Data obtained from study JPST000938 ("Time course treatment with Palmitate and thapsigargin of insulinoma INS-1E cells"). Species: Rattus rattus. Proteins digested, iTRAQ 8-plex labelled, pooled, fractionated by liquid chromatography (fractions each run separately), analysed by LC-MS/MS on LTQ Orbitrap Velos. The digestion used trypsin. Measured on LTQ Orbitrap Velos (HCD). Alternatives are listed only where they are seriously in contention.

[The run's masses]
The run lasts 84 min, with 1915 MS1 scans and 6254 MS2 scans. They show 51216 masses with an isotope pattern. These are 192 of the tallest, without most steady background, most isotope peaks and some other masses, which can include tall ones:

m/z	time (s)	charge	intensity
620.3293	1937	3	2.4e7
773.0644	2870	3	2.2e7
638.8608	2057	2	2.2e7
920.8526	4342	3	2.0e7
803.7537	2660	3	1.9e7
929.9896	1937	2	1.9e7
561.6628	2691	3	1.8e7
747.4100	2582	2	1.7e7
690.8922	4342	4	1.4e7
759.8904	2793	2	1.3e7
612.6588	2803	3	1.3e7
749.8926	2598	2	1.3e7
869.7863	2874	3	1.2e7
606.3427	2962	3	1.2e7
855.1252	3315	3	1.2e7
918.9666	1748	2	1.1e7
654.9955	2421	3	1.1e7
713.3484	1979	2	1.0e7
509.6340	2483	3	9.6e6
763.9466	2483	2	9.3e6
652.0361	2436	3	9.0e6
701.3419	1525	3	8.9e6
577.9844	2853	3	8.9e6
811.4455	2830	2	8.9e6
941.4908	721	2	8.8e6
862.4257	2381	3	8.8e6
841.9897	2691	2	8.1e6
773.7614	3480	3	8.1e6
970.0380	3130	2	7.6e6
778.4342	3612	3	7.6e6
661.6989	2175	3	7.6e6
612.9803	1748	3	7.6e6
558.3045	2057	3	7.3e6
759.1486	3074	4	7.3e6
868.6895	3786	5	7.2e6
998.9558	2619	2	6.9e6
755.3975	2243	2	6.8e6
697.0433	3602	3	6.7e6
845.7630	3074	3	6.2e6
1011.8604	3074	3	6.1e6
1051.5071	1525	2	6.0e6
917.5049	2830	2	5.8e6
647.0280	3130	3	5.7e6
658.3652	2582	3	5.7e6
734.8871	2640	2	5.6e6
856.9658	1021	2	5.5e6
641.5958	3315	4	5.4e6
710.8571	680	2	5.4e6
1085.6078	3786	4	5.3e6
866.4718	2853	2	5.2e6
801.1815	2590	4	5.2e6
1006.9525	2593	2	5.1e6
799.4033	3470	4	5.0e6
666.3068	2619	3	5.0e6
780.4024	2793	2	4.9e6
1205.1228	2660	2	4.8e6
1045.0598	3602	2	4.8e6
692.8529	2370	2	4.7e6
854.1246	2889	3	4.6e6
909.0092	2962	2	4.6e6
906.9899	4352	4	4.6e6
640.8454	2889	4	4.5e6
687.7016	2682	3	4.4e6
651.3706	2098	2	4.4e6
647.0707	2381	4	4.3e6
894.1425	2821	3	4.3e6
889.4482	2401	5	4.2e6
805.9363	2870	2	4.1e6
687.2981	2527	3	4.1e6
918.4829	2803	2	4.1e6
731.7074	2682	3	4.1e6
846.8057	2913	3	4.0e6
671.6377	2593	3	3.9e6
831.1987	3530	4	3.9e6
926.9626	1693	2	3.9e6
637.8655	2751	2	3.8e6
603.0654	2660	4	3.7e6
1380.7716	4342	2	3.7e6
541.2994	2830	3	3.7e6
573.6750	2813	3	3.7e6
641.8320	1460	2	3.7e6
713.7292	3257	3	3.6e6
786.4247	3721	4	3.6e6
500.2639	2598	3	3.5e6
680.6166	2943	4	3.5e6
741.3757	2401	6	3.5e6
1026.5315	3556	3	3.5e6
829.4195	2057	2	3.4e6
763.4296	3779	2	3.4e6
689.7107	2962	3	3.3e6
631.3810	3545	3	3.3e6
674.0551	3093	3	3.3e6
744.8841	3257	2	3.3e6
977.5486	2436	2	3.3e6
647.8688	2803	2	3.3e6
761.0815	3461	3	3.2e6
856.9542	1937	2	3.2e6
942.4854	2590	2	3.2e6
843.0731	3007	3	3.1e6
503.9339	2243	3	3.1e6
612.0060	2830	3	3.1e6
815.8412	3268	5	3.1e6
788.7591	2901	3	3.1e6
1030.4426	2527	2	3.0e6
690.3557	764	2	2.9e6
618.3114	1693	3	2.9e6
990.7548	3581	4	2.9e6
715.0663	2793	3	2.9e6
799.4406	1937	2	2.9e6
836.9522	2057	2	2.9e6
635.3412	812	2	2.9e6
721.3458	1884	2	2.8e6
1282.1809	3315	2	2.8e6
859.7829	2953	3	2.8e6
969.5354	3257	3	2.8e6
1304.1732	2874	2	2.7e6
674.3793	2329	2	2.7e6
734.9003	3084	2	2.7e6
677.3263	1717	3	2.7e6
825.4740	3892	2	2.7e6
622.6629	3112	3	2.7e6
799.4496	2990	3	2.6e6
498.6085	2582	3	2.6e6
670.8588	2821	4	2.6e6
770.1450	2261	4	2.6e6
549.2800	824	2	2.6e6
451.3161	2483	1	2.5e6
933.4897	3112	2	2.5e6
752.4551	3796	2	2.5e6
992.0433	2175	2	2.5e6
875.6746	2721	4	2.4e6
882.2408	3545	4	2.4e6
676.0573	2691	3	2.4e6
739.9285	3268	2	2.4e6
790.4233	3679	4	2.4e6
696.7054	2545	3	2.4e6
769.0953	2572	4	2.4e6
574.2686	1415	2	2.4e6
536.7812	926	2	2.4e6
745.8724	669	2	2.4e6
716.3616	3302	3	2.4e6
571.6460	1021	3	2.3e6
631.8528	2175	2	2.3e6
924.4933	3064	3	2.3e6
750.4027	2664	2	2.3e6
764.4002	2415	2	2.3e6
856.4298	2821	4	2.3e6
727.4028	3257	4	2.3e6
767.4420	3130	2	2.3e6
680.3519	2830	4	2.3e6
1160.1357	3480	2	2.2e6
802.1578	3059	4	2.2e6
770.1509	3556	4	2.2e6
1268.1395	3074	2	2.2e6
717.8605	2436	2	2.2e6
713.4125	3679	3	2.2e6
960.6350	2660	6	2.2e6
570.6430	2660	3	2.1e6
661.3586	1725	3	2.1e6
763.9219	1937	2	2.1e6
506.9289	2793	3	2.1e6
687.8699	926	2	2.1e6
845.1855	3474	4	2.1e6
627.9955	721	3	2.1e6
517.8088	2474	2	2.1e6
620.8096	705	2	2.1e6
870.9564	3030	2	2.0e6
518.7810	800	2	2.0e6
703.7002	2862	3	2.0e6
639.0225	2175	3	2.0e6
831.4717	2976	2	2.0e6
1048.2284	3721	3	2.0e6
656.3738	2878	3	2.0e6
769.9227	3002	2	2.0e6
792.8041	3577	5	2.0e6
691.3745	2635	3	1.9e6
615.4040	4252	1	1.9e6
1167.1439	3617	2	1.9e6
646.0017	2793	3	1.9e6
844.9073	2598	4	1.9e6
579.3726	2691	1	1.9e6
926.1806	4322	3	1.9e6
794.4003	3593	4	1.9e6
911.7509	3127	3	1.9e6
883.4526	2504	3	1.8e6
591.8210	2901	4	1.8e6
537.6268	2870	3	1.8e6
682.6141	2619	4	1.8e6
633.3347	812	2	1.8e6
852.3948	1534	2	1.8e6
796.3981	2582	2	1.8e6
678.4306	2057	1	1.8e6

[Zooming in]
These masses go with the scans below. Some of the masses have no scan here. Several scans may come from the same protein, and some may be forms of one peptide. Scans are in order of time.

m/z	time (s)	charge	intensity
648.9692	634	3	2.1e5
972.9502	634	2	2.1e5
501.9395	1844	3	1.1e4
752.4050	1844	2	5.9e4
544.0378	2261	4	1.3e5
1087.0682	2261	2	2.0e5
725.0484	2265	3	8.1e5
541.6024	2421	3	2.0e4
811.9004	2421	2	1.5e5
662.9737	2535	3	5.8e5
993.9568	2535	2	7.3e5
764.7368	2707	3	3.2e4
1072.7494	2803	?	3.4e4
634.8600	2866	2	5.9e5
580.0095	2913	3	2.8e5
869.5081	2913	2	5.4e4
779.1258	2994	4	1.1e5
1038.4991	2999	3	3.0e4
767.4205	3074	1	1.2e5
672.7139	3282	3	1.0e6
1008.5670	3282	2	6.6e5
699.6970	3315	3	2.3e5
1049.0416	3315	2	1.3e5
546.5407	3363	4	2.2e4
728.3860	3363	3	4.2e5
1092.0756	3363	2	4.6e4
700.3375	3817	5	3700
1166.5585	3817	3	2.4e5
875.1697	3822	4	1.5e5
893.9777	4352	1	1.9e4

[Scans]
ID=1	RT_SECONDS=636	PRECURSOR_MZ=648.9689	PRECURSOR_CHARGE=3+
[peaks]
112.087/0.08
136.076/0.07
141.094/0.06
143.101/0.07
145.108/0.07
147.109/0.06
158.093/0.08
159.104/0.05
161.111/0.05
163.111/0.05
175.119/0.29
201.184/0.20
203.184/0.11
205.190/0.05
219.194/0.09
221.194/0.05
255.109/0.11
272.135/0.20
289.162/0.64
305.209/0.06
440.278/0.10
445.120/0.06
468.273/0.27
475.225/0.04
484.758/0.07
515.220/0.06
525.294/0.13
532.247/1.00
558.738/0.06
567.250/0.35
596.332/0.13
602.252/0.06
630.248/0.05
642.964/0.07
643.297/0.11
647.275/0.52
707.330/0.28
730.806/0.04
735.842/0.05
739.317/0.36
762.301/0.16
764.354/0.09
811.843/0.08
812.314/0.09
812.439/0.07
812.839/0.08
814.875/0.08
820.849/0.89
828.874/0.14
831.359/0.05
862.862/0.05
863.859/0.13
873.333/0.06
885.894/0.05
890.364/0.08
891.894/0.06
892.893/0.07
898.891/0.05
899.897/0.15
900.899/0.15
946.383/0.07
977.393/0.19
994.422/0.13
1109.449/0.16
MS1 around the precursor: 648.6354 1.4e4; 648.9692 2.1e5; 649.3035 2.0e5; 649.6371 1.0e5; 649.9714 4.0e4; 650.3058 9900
Annotation: y1 +R 175.119, y2 +N 289.162, y4 +GE 475.225, y5 +G 532.247, y6 +D 647.275, y7 +D 762.301, y8 +Q 890.364, y9 +S 977.393, y10^2+ +R 567.250, y14^2+ 739.317, b1 +[iTRAQ8plex]-Y 468.273, b2 +G 525.294, b3 +A 596.332, b6^2+ +TDR 484.758, b10^2+ 707.330, b11^2+ +G 735.842, b12^2+ +G 764.354, b13^2+ +E 828.874, b14^2+ +N 885.894, y1-NH3 158.093, y2-NH3 272.135, y5-NH3 515.220, y6-NH3 630.248, y8-NH3 873.333, y10-NH3^2+ 558.738, y14-NH3^2+ 730.806, a1 440.278, precursor-H2O^3+ 642.964, precursor-NH3^3+ 643.297, immonium R-NH3 112.087, immonium Y 136.076, tag ion 305.209
Rank 1: [iTRAQ8plex]-YGATDRSQDDGGENR
ID confidence: confident
Protein: RNA-binding protein 10 (Rbm10, P70501, Rattus norvegicus)

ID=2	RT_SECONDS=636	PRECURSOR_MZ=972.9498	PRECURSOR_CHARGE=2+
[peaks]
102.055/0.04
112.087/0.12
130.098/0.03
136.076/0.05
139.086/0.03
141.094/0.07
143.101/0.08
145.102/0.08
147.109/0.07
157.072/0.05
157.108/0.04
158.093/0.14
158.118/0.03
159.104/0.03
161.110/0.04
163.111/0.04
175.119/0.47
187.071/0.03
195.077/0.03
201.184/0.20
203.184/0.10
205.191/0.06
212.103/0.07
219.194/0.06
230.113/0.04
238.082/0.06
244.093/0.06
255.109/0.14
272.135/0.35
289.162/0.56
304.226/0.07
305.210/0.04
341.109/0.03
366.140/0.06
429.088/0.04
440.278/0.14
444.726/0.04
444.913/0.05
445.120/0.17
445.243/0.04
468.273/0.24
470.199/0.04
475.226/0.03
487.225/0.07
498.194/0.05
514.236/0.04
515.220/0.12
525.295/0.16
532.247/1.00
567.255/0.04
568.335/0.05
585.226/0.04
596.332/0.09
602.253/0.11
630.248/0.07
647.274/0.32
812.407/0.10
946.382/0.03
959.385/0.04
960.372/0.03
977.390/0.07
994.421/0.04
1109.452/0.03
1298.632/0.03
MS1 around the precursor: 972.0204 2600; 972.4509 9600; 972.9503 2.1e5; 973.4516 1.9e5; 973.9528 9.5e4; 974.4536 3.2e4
Same neutral mass as scan 1, at another charge and at about the same time. The peaks in common include that scan's b3, y1, y2, y4, y5, y6, y9 and y10^2+.
Annotation: y1 +R 175.119, y2 +N 289.162, y4 +GE 475.226, y5 +G 532.247, y6 +D 647.274, y9 +SQD 977.390, y10^2+ +R 567.255, b1 +[iTRAQ8plex]-Y 468.273, b2 +G 525.295, b3 +A 596.332, b5 +TD 812.407, b9 1298.632, y1-H2O 157.108, y1-NH3 158.093, y2-NH3 272.135, y5-H2O 514.236, y5-NH3 515.220, y6-NH3 630.248, y9-H2O 959.385, y9-NH3 960.372, a1 440.278, a3 568.335, int. GE 187.071, int. GAT-H2O 212.103, int. GAT 230.113, int. QD 244.093, int. DRSQ 487.225, immonium E 102.055, immonium R-NH3 112.087, immonium Y 136.076, tag ion 305.210
Rank 1: [iTRAQ8plex]-YGATDRSQDDGGENR
ID confidence: confident
Protein: RNA-binding protein 10 (Rbm10, P70501, Rattus norvegicus)

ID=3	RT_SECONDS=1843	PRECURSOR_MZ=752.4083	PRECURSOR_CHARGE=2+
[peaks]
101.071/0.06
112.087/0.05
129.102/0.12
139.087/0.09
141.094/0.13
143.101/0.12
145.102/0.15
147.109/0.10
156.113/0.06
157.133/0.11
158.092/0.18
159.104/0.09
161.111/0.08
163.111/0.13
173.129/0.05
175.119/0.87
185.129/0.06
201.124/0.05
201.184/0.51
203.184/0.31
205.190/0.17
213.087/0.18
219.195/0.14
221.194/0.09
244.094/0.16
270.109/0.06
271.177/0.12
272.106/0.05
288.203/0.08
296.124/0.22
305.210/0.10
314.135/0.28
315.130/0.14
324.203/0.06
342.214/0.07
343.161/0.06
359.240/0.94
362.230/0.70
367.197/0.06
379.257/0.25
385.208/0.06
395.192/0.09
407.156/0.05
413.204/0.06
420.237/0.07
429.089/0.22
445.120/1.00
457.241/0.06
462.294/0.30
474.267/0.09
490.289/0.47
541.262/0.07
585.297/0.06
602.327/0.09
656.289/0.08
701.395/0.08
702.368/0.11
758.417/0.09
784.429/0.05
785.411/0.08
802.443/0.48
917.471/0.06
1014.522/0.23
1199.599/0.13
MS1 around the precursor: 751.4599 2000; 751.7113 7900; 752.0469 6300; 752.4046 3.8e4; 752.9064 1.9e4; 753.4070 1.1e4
Annotation: y1 +R 175.119, y2 +L 288.203, y3 +A 359.240, y4 +D 474.267, y5 +Q 602.327, y6 +V 701.395, y7 +T 802.443, y8 +D 917.471, y9 +P 1014.522, b2 +[iTRAQ8plex]-GQ 490.289, b4 +PD 702.368, y1-NH3 158.092, y2-NH3 271.177, y3-NH3 342.214, y4-NH3 457.241, y5-NH3 585.297, y7-H2O 784.429, b5-H2O 785.411, a2 462.294, int. AL-CO 157.133, int. TV-CO 173.129, int. AL 185.129, int. TV 201.124, int. PD 213.087, int. QD 244.094, int. PDT-H2O 296.124, int. PDT 314.135, int. QDA 315.130, int. VQD 343.161, int. PDTV 413.204, int. PDTVQ 541.262, int. PDTVQD 656.289, immonium Q 101.071, immonium R-NH3 112.087, tag ion 305.210
Rank 1: [iTRAQ8plex]-GQPDTVQDALR
ID confidence: confident
Protein: Tyrosine-protein phosphatase non-receptor type 23 (Ptpn23, F1M951, Rattus norvegicus)

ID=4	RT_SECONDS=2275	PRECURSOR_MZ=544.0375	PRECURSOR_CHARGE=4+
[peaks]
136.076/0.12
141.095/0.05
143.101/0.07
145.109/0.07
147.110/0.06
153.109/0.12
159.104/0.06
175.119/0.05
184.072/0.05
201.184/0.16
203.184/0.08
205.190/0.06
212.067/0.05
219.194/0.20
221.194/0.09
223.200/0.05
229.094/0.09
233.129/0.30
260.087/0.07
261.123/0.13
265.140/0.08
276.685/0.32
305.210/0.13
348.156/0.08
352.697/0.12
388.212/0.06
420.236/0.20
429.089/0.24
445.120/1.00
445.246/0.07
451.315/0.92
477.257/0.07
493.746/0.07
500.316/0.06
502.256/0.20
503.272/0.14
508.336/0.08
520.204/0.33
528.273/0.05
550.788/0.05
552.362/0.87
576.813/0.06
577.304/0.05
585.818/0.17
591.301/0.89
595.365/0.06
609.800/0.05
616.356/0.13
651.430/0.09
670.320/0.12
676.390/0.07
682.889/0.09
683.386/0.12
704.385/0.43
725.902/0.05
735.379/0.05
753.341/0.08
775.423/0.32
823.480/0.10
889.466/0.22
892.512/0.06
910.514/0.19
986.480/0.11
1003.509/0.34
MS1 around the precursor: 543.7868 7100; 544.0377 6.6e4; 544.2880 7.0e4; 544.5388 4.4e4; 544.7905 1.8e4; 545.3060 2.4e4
Annotation: y1 +K[iTRAQ8plex] 451.315, y2 +T 552.362, y2^2+ 276.685, y3 +V 651.430, y5 +GD 823.480, y6 +S 910.514, y8^2+ +PY 585.818, y11^2+ +ANN 735.379, b1 +[iTRAQ8plex]-D 420.236, b2 +G 477.257, b3 +N 591.301, b4 +L 704.385, b5 +A 775.423, b6 +N 889.466, b7 +N 1003.509, y8-H2O^2+ 576.813, y8-NH3^2+ 577.304, b7-NH3 986.480, a4 676.390, int. NN 229.094, int. PY-CO 233.129, int. SGD 260.087, int. PY 261.123, int. PYS 348.156, int. PYSGD 520.204, immonium Y 136.076, tag ion 305.210
Rank 1: [iTRAQ8plex]-DGNLANNPYSGDVTK[iTRAQ8plex]
ID confidence: confident
Protein: Ubiquitin-associated protein 2 (Ubap2, A0A0G2JYI7, Rattus norvegicus)

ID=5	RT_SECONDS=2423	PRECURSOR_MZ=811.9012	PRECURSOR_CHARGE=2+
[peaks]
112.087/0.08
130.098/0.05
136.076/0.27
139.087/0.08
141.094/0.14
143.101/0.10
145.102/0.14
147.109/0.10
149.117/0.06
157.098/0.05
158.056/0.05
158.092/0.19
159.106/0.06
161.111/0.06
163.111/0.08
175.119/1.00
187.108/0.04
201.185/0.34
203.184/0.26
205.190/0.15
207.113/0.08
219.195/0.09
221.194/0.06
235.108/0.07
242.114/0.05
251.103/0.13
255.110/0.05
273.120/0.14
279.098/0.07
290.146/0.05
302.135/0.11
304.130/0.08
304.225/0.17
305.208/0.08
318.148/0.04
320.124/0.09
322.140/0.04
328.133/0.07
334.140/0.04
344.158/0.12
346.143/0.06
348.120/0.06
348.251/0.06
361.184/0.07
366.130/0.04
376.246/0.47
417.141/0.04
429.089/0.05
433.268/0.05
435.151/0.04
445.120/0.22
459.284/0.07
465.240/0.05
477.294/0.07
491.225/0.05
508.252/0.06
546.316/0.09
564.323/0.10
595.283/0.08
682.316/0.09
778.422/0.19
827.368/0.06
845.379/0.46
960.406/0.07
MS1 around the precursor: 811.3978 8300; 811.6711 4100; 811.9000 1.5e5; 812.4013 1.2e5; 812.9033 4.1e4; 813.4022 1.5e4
Annotation: y1 +R 175.119, y2 +D 290.146, y3 +A 361.184, y4 +F 508.252, y5 +S 595.283, y6 +S 682.316, y7 +Y 845.379, y8 +D 960.406, b1 +[iTRAQ8plex]-A 376.246, b2 +T 477.294, b5 +SVD 778.422, y1-NH3 158.092, y2-NH3 273.120, y3-NH3 344.158, y4-NH3 491.225, y7-H2O 827.368, b2-H2O 459.284, b3-H2O 546.316, a1 348.251, int. SV 187.108, int. SF-CO 207.113, int. SF 235.108, int. YS 251.103, int. DY 279.098, int. SVD 302.135, int. SSF-H2O 304.130, int. SSF 322.140, int. FAD 334.140, int. DYS-H2O 348.120, int. DYS 366.130, immonium R-NH3 112.087, immonium Y 136.076, tag ion 305.208
Rank 1: [iTRAQ8plex]-ATSVDYSSFADR
ID confidence: confident
Protein: C2 calcium-dependent domain containing 5 (C2cd5, A0ABK0LND7, Rattus norvegicus)

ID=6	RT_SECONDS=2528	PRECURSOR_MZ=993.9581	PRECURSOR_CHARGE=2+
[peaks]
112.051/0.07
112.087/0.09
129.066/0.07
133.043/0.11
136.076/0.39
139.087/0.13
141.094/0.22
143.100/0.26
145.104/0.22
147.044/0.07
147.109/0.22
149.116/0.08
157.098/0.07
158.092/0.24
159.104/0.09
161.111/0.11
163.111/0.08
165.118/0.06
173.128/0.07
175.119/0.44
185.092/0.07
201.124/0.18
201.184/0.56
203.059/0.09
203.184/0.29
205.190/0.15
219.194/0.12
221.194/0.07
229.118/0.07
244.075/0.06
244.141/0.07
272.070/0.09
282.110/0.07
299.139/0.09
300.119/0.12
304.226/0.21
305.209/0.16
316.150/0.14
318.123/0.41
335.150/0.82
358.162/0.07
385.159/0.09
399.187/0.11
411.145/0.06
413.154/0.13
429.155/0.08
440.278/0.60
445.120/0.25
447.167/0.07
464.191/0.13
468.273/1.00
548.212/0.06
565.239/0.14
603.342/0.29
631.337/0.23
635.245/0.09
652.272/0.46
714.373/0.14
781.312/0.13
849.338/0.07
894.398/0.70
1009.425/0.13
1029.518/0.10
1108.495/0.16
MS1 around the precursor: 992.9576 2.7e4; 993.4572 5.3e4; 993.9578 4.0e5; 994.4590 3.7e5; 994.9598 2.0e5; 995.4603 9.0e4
Annotation: y1 +R 175.119, y2 +C[Carbamidomethyl] 335.150, y3 +E 464.191, y4 +T 565.239, y5 +S 652.272, y6 +E 781.312, y7 +I 894.398, y8 +D 1009.425, y9 +V 1108.495, b1 +[iTRAQ8plex]-Y 468.273, b2 +Y 631.337, y1-NH3 158.092, y2-NH3 318.123, y3-NH3 447.167, y4-NH3 548.212, y5-NH3 635.245, b3-CH4SO 714.373, b6-CH4SO 1029.518, a1 440.278, a2 603.342, int. TV-CO 173.128, int. TV 201.124, int. DI 229.118, int. TVD 316.150, int. DIE 358.162, immonium R-NH3 112.087, immonium C(cam) 133.043, immonium Y 136.076, tag ion 305.209
Rank 1: [iTRAQ8plex]-YYM[Oxidation]TVDIESTEC[Carbamidomethyl]R
ID confidence: confident
Protein: Cystatin E/M (Cst6, A6HZ42, Rattus norvegicus)

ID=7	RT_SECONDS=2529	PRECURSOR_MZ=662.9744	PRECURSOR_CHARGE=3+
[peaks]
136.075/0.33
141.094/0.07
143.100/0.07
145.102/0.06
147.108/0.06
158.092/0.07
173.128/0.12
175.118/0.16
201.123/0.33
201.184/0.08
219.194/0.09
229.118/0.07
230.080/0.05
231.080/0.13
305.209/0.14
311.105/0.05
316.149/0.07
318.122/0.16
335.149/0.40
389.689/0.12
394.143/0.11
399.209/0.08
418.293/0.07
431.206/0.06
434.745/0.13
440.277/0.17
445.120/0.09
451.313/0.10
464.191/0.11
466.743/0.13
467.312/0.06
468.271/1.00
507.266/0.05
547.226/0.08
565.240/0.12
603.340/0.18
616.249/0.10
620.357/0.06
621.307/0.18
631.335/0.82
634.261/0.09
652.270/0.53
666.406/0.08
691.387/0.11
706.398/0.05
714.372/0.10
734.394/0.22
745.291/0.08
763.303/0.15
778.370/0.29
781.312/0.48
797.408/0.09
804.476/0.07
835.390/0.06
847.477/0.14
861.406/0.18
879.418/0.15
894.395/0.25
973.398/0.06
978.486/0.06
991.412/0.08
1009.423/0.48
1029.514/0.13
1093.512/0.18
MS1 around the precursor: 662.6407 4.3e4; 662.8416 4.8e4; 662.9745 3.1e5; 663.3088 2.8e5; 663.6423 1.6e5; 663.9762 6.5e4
The same neutral mass as scan 6, at another charge and at about the same time. The peaks in common include that scan's y1, y2, y3, y4, y5, y6, y7 and y8.
Annotation: y1 +R 175.118, y2 +C[Carbamidomethyl] 335.149, y3 +E 464.191, y4 +T 565.240, y5 +S 652.270, y6 +E 781.312, y7 +I 894.395, y8 +D 1009.423, b1 +[iTRAQ8plex]-Y 468.271, b2 +Y 631.335, b3 +M[Oxidation] 778.370, b4 +T 879.418, b5 +V 978.486, b6 +D 1093.512, y1-NH3 158.092, y2-NH3 318.122, y4-H2O 547.226, y5-H2O 634.261, y6-H2O 763.303, y8-H2O 991.412, b3-CH4SO 714.372, b4-H2O 861.406, b6-CH4SO 1029.514, a1 440.277, a2 603.340, int. TV-CO 173.128, int. TV 201.123, int. DI 229.118, int. YM[Oxidation] 311.105, int. TVD 316.149, int. IEST 431.206, immonium Y 136.075, tag ion 305.209
Rank 1: [iTRAQ8plex]-YYM[Oxidation]TVDIESTEC[Carbamidomethyl]R
ID confidence: confident
Protein: Cystatin E/M (Cst6, A6HZ42, Rattus norvegicus)

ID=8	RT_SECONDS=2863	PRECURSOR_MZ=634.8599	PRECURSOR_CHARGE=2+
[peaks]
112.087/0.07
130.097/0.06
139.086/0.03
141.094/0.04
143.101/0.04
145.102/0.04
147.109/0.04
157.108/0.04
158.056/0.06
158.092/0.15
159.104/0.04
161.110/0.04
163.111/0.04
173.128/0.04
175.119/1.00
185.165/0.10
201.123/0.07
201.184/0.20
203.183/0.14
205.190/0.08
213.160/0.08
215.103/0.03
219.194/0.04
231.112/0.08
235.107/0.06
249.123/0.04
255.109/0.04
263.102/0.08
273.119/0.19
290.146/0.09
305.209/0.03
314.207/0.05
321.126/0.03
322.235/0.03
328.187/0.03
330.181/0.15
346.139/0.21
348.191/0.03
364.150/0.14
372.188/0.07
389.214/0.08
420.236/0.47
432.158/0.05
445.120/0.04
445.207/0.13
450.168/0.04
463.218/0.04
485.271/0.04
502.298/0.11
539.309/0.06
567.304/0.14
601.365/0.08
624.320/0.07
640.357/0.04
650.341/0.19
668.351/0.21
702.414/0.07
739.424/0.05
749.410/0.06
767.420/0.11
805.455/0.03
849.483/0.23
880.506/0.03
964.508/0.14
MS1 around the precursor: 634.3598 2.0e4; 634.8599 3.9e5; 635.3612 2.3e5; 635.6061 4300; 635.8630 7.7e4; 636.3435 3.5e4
Annotation: y1 +R 175.119, y2 +D 290.146, y3 +V 389.214, y4 +L 502.298, y5 +V 601.365, y6 +T 702.414, y7 +F 849.483, b1 +[iTRAQ8plex]-D 420.236, b2 +F 567.304, b3 +T 668.351, b4 +V 767.420, b5 +L 880.506, y1-H2O 157.108, y1-NH3 158.092, y2-NH3 273.119, y3-NH3 372.188, y4-NH3 485.271, b3-H2O 650.341, b4-H2O 749.410, a2 539.309, a3 640.357, a4 739.424, int. TV-CO 173.128, int. VL-CO 185.165, int. TV 201.123, int. VL 213.160, int. VD 215.103, int. FT-H2O 231.112, int. FT 249.123, int. TVL 314.207, int. LVD 328.187, int. FTV-H2O 330.181, int. FTV 348.191, immonium R-NH3 112.087, tag ion 305.209
Rank 1: [iTRAQ8plex]-DFTVLVDR
ID confidence: confident
Protein: Peroxisomal ATPase PEX1 (Pex1, D3ZZB2, Rattus norvegicus)

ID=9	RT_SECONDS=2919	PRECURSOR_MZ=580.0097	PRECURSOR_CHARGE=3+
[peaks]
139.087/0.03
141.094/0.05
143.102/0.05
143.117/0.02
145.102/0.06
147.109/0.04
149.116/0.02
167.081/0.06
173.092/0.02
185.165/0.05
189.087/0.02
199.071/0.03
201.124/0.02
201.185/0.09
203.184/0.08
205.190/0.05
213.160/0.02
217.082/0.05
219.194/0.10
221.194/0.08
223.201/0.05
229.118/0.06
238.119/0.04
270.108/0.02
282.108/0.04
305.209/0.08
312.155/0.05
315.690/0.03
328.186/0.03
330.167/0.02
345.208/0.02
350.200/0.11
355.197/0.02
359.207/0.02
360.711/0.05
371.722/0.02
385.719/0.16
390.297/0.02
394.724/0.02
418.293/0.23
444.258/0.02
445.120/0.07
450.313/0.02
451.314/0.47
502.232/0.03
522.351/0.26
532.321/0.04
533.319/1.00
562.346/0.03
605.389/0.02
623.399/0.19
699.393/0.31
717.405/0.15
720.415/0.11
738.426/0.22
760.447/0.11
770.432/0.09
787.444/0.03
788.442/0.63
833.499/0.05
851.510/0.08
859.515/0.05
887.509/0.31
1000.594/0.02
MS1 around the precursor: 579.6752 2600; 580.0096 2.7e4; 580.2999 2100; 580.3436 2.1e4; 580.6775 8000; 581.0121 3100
Annotation: y1 +K[iTRAQ8plex] 451.314, y2 +A 522.351, y3 +T 623.399, y4 +D 738.426, y5 +L 851.510, b1 +[iTRAQ8plex]-L 418.293, b2 +D 533.319, b4 +PS 717.405, b5 +A 788.442, b6 +V 887.509, b7 +L 1000.594, y3-H2O 605.389, y4-H2O 720.415, y4-H2O^2+ 360.711, y5-H2O 833.499, b4-H2O 699.393, b5-H2O 770.432, a1 390.297, a5 760.447, a6 859.515, int. TA 173.092, int. VL-CO 185.165, int. DT-CO 189.087, int. DT-H2O 199.071, int. LD-CO 201.124, int. VL 213.160, int. DT 217.082, int. LD 229.118, int. LDT-H2O 312.155, int. VLD 328.186, int. LDT 330.167, int. PSAV 355.197, tag ion 305.209
Rank 1: [iTRAQ8plex]-LDPSAVLDTAK[iTRAQ8plex]
ID confidence: confident
Protein: Leucine-rich PPR motif-containing protein, mitochondrial (Lrpprc, Q5SGE0, Rattus norvegicus)

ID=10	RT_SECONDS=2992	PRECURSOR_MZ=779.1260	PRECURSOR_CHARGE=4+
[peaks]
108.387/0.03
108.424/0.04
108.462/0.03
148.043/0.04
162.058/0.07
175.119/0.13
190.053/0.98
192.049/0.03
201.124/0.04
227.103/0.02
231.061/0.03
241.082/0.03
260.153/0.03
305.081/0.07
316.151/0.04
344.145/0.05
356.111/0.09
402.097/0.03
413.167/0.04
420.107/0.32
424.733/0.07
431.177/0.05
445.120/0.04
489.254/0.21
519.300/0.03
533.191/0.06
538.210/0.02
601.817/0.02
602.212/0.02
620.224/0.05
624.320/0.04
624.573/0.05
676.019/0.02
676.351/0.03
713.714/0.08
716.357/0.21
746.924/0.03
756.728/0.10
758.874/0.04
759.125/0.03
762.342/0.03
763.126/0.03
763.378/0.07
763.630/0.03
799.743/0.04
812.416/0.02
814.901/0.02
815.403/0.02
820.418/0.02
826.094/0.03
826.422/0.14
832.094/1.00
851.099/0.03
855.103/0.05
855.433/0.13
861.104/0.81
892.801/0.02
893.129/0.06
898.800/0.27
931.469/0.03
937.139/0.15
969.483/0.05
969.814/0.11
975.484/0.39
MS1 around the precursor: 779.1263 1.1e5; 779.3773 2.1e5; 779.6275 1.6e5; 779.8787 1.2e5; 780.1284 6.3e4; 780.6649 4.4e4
Annotation: y1 +R 175.119, y4 +STR 519.300, y4^2+ 260.153, y7^2+ +SLE 424.733, y8^2+ +E 489.254, y14^2+ 814.901, y17^3+ +QLR 676.019, y18^3+ +I 713.714, y19^3+ +E 756.728, y20^3+ +E 799.743, y21^3+ +P 832.094, y22^3+ +S 861.104, y23^3+ +L 898.800, y24^3+ +D 937.139, y25^3+ +D 975.484, b1 +[Acetyl]-M[Oxidation] 190.053, b2 +D 305.081, b3 +D 420.107, b4 +L 533.191, b5 +S 620.224, b2-CH4SO 241.082, b3-CH4SO 356.111, b3-H2O 402.097, b5-H2O 602.212, a1 162.058, precursor-CH4SO^4+ 763.126, int. LS 201.124, int. PE 227.103, int. DD 231.061, int. DLS 316.151, int. DDL 344.145, int. DDLS 431.177, y17^3+ isotope 676.351, precursor-CH4SO^4+ isotope 763.378, precursor-CH4SO^4+ 2nd isotope 763.630, y14^2+ isotope 815.403
Rank 1: [Acetyl]-M[Oxidation]DDLSPEEIQLRAHQVTDESLESTRR
ID confidence: confident
Protein: Synaptosomal-associated protein 23 (Snap23, O70377, Rattus norvegicus)

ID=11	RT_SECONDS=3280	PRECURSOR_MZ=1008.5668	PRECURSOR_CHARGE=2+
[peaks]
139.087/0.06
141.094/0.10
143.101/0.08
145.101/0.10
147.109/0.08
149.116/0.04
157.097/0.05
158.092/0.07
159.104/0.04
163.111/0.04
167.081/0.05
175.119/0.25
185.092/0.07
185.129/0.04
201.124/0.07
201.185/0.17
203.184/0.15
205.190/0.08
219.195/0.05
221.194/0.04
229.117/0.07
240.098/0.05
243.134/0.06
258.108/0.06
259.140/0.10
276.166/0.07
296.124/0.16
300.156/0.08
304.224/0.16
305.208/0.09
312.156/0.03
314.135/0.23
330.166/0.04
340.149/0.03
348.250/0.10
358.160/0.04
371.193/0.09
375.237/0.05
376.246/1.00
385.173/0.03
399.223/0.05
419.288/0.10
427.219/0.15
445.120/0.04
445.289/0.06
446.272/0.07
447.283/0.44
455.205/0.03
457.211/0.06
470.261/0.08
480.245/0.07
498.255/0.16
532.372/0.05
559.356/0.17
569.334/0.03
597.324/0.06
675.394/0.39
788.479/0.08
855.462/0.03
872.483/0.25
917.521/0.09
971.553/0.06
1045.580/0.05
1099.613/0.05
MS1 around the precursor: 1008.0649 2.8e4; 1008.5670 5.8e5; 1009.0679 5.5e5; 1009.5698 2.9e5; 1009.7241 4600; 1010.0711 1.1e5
Annotation: y1 +R 175.119, y2 +T 276.166, y3 +V 375.237, y4 +A 446.272, y5 +L 559.356, y8 +PSE 872.483, y9 +V 971.553, y10 +Q 1099.613, b1 +[iTRAQ8plex]-A 376.246, b2 +A 447.283, b4 +LD 675.394, b5 +L 788.479, b6 +E 917.521, b7 +Q 1045.580, y1-NH3 158.092, y2-NH3 259.140, y8-NH3 855.462, a1 348.250, a2 419.288, a3 532.372, int. PS-CO 157.097, int. PS-H2O 167.081, int. PS 185.092, int. AL 185.129, int. VT 201.124, int. LD 229.117, int. EQ-H2O 240.098, int. LE 243.134, int. EQ 258.108, int. PSE-H2O 296.124, int. ALD 300.156, int. SEL-H2O 312.156, int. PSE 314.135, int. SEL 330.166, int. DLE-H2O 340.149, int. DLE 358.160, int. LEQ 371.193, int. PSEL 427.219, int. LEQV 470.261, int. PSELA 498.255, int. PSELAV 597.324, tag ion 305.208
Rank 1: [iTRAQ8plex]-AALDLEQVPSELAVTR
ID confidence: confident
Protein: Leucine-rich PPR motif-containing protein, mitochondrial (Lrpprc, Q5SGE0, Rattus norvegicus)

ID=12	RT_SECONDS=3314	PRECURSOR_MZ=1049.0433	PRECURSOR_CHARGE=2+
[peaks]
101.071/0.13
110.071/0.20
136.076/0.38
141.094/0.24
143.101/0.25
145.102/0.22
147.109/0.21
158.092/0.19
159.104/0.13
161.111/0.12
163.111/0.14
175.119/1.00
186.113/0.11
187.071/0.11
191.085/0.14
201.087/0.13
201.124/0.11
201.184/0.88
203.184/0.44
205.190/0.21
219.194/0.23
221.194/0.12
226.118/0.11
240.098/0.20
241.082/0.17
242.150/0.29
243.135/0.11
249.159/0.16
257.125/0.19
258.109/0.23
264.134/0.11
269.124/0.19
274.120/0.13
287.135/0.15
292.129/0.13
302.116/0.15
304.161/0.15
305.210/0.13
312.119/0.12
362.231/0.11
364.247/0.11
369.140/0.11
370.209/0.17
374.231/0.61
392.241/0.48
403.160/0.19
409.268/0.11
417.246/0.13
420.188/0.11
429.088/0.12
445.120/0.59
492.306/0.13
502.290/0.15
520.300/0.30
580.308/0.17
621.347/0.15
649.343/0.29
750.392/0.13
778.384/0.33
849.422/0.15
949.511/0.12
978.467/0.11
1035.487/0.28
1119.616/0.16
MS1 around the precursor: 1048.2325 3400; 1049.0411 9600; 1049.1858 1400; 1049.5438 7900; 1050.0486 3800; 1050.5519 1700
Annotation: y1 +R 175.119, y2 +E 304.161, y3 +I 417.246, y4 +Y 580.308, y7 +LQQ 949.511, y9 +GI 1119.616, b1 +[iTRAQ8plex]-S 392.241, b2 +Q 520.300, b3 +E 649.343, b4 +E 778.384, b5 +A 849.422, b6 +E 978.467, b7 +G 1035.487, y1-NH3 158.092, y2-NH3 287.135, b2-H2O 502.290, a1 364.247, a2 492.306, a3 621.347, a4 750.392, int. AEG-H2O 240.098, int. AEG 258.109, int. LQQ 370.209, int. QQY 420.188, immonium Q 101.071, immonium Y 136.076, tag ion 305.210
Rank 1: [iTRAQ8plex]-SQEEAEGILQQYIER
ID confidence: confident
Protein: LIM and calponin homology domains 1 (Limch1, A0A8I5XVC5, Rattus norvegicus)

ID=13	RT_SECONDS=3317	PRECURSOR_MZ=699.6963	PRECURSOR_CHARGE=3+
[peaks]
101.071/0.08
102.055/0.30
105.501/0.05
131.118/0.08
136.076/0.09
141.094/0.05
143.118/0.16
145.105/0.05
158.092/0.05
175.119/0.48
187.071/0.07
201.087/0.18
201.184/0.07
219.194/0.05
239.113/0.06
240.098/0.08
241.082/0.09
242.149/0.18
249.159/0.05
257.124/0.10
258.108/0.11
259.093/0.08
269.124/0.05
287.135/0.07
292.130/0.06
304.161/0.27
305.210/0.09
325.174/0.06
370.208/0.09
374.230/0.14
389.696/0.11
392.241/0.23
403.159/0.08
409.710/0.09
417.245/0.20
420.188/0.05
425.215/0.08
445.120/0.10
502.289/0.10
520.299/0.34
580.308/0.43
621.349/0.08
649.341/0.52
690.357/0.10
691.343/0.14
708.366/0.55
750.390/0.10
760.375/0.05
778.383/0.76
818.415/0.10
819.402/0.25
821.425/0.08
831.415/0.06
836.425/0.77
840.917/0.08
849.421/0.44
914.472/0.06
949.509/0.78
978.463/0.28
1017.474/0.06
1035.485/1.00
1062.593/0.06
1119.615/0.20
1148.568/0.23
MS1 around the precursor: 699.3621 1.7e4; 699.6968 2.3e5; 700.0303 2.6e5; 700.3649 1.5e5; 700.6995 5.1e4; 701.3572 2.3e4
The same neutral mass as scan 12, at another charge and at about the same time. Shared peaks include that scan's b6, b7, y1, y2, y3, y4, y7 and y9.
Annotation: y1 +R 175.119, y2 +E 304.161, y3 +I 417.245, y4 +Y 580.308, y5 +Q 708.366, y6 +Q 836.425, y7 +L 949.509, y8 +I 1062.593, y9 +G 1119.615, b1 +[iTRAQ8plex]-S 392.241, b2 +Q 520.299, b3 +E 649.341, b4 +E 778.383, b5 +A 849.421, b6 +E 978.463, b7 +G 1035.485, b8 +I 1148.568, y1-NH3 158.092, y2-NH3 287.135, y5-H2O 690.357, y5-NH3 691.343, y6-H2O 818.415, y6-NH3 819.402, y6-H2O^2+ 409.710, b2-H2O 502.289, b4-H2O 760.375, b5-H2O 831.415, b7-H2O 1017.474, a3 621.349, a4 750.390, a5 821.425, int. EG 187.071, int. EA 201.087, int. QE-H2O 240.098, int. EE-H2O 241.082, int. LQ 242.149, int. QQ 257.124, int. QE 258.108, int. EE 259.093, int. QY 292.130, int. LQQ 370.208, int. QQY 420.188, immonium Q 101.071, immonium E 102.055, immonium Y 136.076, tag ion 305.210
Rank 1: [iTRAQ8plex]-SQEEAEGILQQYIER
ID confidence: confident
Protein: LIM and calponin homology domains 1 (Limch1, A0A8I5XVC5, Rattus norvegicus)

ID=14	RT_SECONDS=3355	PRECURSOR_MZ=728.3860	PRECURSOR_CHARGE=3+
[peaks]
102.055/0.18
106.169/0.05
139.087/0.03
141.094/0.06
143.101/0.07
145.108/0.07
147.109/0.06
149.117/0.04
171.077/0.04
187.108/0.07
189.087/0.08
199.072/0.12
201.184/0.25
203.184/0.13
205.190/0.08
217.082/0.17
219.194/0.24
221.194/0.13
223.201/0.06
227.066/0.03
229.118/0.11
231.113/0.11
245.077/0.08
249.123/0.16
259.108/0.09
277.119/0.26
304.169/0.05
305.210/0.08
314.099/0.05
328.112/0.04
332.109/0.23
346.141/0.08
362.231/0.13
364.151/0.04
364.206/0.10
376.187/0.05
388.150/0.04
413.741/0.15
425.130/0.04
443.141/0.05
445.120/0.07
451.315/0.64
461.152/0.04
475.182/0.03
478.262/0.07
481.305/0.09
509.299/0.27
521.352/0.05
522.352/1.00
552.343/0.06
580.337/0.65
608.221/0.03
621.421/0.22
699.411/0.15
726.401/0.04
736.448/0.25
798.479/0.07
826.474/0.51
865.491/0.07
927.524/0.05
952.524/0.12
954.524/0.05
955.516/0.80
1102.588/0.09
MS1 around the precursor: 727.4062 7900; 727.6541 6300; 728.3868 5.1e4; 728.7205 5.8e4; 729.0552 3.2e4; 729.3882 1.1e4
Annotation: y1 +K[iTRAQ8plex] 451.315, y2 +A 522.352, y3 +V 621.421, y4 +D 736.448, y5 +E 865.491, y6 +S 952.524, b1 +[iTRAQ8plex]-G 362.231, b2 +F 509.299, b3 +A 580.337, b5 +FV 826.474, b6 +E 955.516, b7 +F 1102.588, a2 481.305, a3 552.343, a5 798.479, a6 927.524, int. ES-CO 189.087, int. ES-H2O 199.072, int. ES 217.082, int. ED-H2O 227.066, int. VE 229.118, int. ED 245.077, int. EF-CO 249.123, int. EF-H2O 259.108, int. EF 277.119, int. SED-H2O 314.099, int. SED 332.109, int. FES-H2O 346.141, int. FES 364.151, int. FVE 376.187, int. ESED 461.152, immonium E 102.055, tag ion 305.210
Rank 1: [iTRAQ8plex]-GFAFVEFESEDVAK[iTRAQ8plex]
ID confidence: confident
Protein: MKI67 FHA domain-interacting nucleolar phosphoprotein (Nifk, Q5RJM0, Rattus norvegicus)

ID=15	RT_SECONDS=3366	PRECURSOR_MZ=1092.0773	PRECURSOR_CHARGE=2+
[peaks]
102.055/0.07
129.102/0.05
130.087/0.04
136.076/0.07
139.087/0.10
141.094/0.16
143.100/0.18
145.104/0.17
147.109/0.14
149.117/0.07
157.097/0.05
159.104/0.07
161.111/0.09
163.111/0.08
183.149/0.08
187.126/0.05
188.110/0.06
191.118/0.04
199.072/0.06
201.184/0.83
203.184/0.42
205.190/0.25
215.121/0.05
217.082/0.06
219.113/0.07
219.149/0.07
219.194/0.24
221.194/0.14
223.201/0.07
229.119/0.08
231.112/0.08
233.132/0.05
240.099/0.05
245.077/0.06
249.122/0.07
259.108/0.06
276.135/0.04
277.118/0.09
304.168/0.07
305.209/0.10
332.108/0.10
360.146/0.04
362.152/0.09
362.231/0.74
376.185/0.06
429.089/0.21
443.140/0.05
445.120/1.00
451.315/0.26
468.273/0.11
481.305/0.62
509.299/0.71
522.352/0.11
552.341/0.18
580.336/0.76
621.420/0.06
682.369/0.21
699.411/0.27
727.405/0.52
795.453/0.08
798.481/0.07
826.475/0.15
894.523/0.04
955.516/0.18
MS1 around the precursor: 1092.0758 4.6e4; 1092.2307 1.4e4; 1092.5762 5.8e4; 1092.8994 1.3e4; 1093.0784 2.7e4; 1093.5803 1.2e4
Same neutral mass as scan 14, at another charge and at about the same time. Recurring here: scan 14's b1, b2, b3, b5, b6, y1, y2 and y3.
Annotation: y1 +K[iTRAQ8plex] 451.315, y2 +A 522.352, y3 +V 621.420, b1 +[iTRAQ8plex]-G 362.231, b2 +F 509.299, b3 +A 580.336, b4 +F 727.405, b5 +V 826.475, b6 +E 955.516, a2 481.305, a3 552.341, a4 699.411, a5 798.481, int. SED 332.108, int. FVE 376.185, immonium E 102.055, tag ion 305.209
Rank 1: [iTRAQ8plex]-GFAFVEFESEDVAK[iTRAQ8plex]
ID confidence: confident
Protein: MKI67 FHA domain-interacting nucleolar phosphoprotein (Nifk, Q5RJM0, Rattus norvegicus)

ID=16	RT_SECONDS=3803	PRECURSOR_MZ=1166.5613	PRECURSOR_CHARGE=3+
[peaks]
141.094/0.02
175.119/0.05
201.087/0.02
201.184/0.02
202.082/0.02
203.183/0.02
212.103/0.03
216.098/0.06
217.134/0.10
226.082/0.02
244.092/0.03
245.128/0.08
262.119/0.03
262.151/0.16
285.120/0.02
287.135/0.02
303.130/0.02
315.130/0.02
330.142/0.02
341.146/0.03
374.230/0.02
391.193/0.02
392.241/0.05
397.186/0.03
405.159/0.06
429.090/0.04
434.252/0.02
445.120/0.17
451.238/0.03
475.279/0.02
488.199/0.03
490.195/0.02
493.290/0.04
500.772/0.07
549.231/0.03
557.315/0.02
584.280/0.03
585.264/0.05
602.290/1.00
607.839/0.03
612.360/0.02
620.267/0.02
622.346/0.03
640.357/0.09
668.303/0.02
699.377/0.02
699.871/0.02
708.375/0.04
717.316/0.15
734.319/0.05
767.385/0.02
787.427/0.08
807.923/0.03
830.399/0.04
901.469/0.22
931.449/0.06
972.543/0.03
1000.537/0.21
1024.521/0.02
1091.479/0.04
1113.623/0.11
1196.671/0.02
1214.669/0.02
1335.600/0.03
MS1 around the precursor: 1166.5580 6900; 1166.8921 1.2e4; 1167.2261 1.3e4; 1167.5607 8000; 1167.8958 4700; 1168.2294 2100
Annotation: y1 +R 175.119, y2 +S 262.151, y3 +E 391.193, y5 +PN 602.290, y6 +D 717.316, y7 +I 830.399, y8 +T 931.449, y9 +C[Carbamidomethyl] 1091.479, y11 +PF 1335.600, y11^2+ 668.303, b1 +[iTRAQ8plex]-S 392.241, b2 +T 493.290, b3 +F 640.357, b4 +F 787.427, b5 +N 901.469, b6 +V 1000.537, b7 +L 1113.623, b8 +T 1214.669, y5-H2O 584.280, y5-NH3 585.264, b2-H2O 475.279, b3-H2O 622.346, b8-H2O 1196.671, a3 612.360, a6 972.543, int. AE 201.087, int. NS 202.082, int. PN 212.103, int. TN 216.098, int. FP-CO 217.134, int. EN-H2O 226.082, int. EN 244.092, int. FP 245.128, int. FN 262.119, int. TNS-H2O 285.120, int. SQA 287.135, int. TNS 303.130, int. AEN 315.130, int. NSQ 330.142, int. PNE 341.146, int. PFC[Carbamidomethyl] 405.159, int. C[Carbamidomethyl]TID 490.195, int. PFC[Carbamidomethyl]TID 734.319
Rank 1: [iTRAQ8plex]-STFFNVLTNSQASAENFPFC[Carbamidomethyl]TIDPNESR
ID confidence: confident
Protein: Obg-like ATPase 1 (Ola1, A0JPJ7, Rattus norvegicus)

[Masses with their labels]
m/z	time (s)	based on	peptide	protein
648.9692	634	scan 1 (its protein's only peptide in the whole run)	[iTRAQ8plex]-YGATDRSQDDGGENR	Rbm10 (rests on one peptide)
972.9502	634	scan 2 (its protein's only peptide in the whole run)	[iTRAQ8plex]-YGATDRSQDDGGENR	Rbm10 (rests on one peptide)
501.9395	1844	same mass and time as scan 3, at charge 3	[iTRAQ8plex]-GQPDTVQDALR	Ptpn23
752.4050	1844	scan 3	[iTRAQ8plex]-GQPDTVQDALR	Ptpn23
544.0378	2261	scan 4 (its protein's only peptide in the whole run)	[iTRAQ8plex]-DGNLANNPYSGDVTK[iTRAQ8plex]	Ubap2 (rests on one peptide)
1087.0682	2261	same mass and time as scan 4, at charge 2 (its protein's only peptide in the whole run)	[iTRAQ8plex]-DGNLANNPYSGDVTK[iTRAQ8plex]	Ubap2 (rests on one peptide)
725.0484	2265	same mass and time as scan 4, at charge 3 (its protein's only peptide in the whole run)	[iTRAQ8plex]-DGNLANNPYSGDVTK[iTRAQ8plex]	Ubap2 (rests on one peptide)
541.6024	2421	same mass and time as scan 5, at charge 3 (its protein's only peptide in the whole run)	[iTRAQ8plex]-ATSVDYSSFADR	C2cd5 (rests on one peptide)
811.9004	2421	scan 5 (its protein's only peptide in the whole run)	[iTRAQ8plex]-ATSVDYSSFADR	C2cd5 (rests on one peptide)
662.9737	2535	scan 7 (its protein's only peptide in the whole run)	[iTRAQ8plex]-YYM[Oxidation]TVDIESTEC[Carbamidomethyl]R	Cst6 (rests on one peptide)
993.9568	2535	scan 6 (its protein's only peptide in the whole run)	[iTRAQ8plex]-YYM[Oxidation]TVDIESTEC[Carbamidomethyl]R	Cst6 (rests on one peptide)
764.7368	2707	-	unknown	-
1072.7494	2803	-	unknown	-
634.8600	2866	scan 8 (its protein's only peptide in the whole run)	[iTRAQ8plex]-DFTVLVDR	Pex1 (rests on one peptide)
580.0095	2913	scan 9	[iTRAQ8plex]-LDPSAVLDTAK[iTRAQ8plex]	Lrpprc
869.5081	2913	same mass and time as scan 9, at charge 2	[iTRAQ8plex]-LDPSAVLDTAK[iTRAQ8plex]	Lrpprc
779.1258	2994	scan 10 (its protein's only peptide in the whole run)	[Acetyl]-M[Oxidation]DDLSPEEIQLRAHQVTDESLESTRR	Snap23 (rests on one peptide)
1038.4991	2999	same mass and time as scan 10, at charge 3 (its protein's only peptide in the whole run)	[Acetyl]-M[Oxidation]DDLSPEEIQLRAHQVTDESLESTRR	Snap23 (rests on one peptide)
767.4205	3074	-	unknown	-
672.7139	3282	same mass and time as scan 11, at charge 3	[iTRAQ8plex]-AALDLEQVPSELAVTR	Lrpprc
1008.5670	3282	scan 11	[iTRAQ8plex]-AALDLEQVPSELAVTR	Lrpprc
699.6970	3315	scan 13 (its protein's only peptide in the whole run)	[iTRAQ8plex]-SQEEAEGILQQYIER	Limch1 (rests on one peptide)
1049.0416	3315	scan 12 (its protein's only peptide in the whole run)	[iTRAQ8plex]-SQEEAEGILQQYIER	Limch1 (rests on one peptide)
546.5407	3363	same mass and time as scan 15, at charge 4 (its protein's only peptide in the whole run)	[iTRAQ8plex]-GFAFVEFESEDVAK[iTRAQ8plex]	Nifk (rests on one peptide)
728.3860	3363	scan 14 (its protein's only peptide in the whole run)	[iTRAQ8plex]-GFAFVEFESEDVAK[iTRAQ8plex]	Nifk (rests on one peptide)
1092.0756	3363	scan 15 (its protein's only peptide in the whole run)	[iTRAQ8plex]-GFAFVEFESEDVAK[iTRAQ8plex]	Nifk (rests on one peptide)
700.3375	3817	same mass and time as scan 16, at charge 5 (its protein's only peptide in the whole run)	[iTRAQ8plex]-STFFNVLTNSQASAENFPFC[Carbamidomethyl]TIDPNESR	Ola1 (rests on one peptide)
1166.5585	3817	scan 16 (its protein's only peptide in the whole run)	[iTRAQ8plex]-STFFNVLTNSQASAENFPFC[Carbamidomethyl]TIDPNESR	Ola1 (rests on one peptide)
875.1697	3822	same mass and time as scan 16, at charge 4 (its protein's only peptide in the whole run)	[iTRAQ8plex]-STFFNVLTNSQASAENFPFC[Carbamidomethyl]TIDPNESR	Ola1 (rests on one peptide)
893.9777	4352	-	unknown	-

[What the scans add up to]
- Scans 9 and 11: 2 peptides of Leucine-rich PPR motif-containing protein, mitochondrial (Lrpprc, Q5SGE0, Rattus norvegicus). These scans cover residues 739-749 and 1128-1143 of its 1392 residues.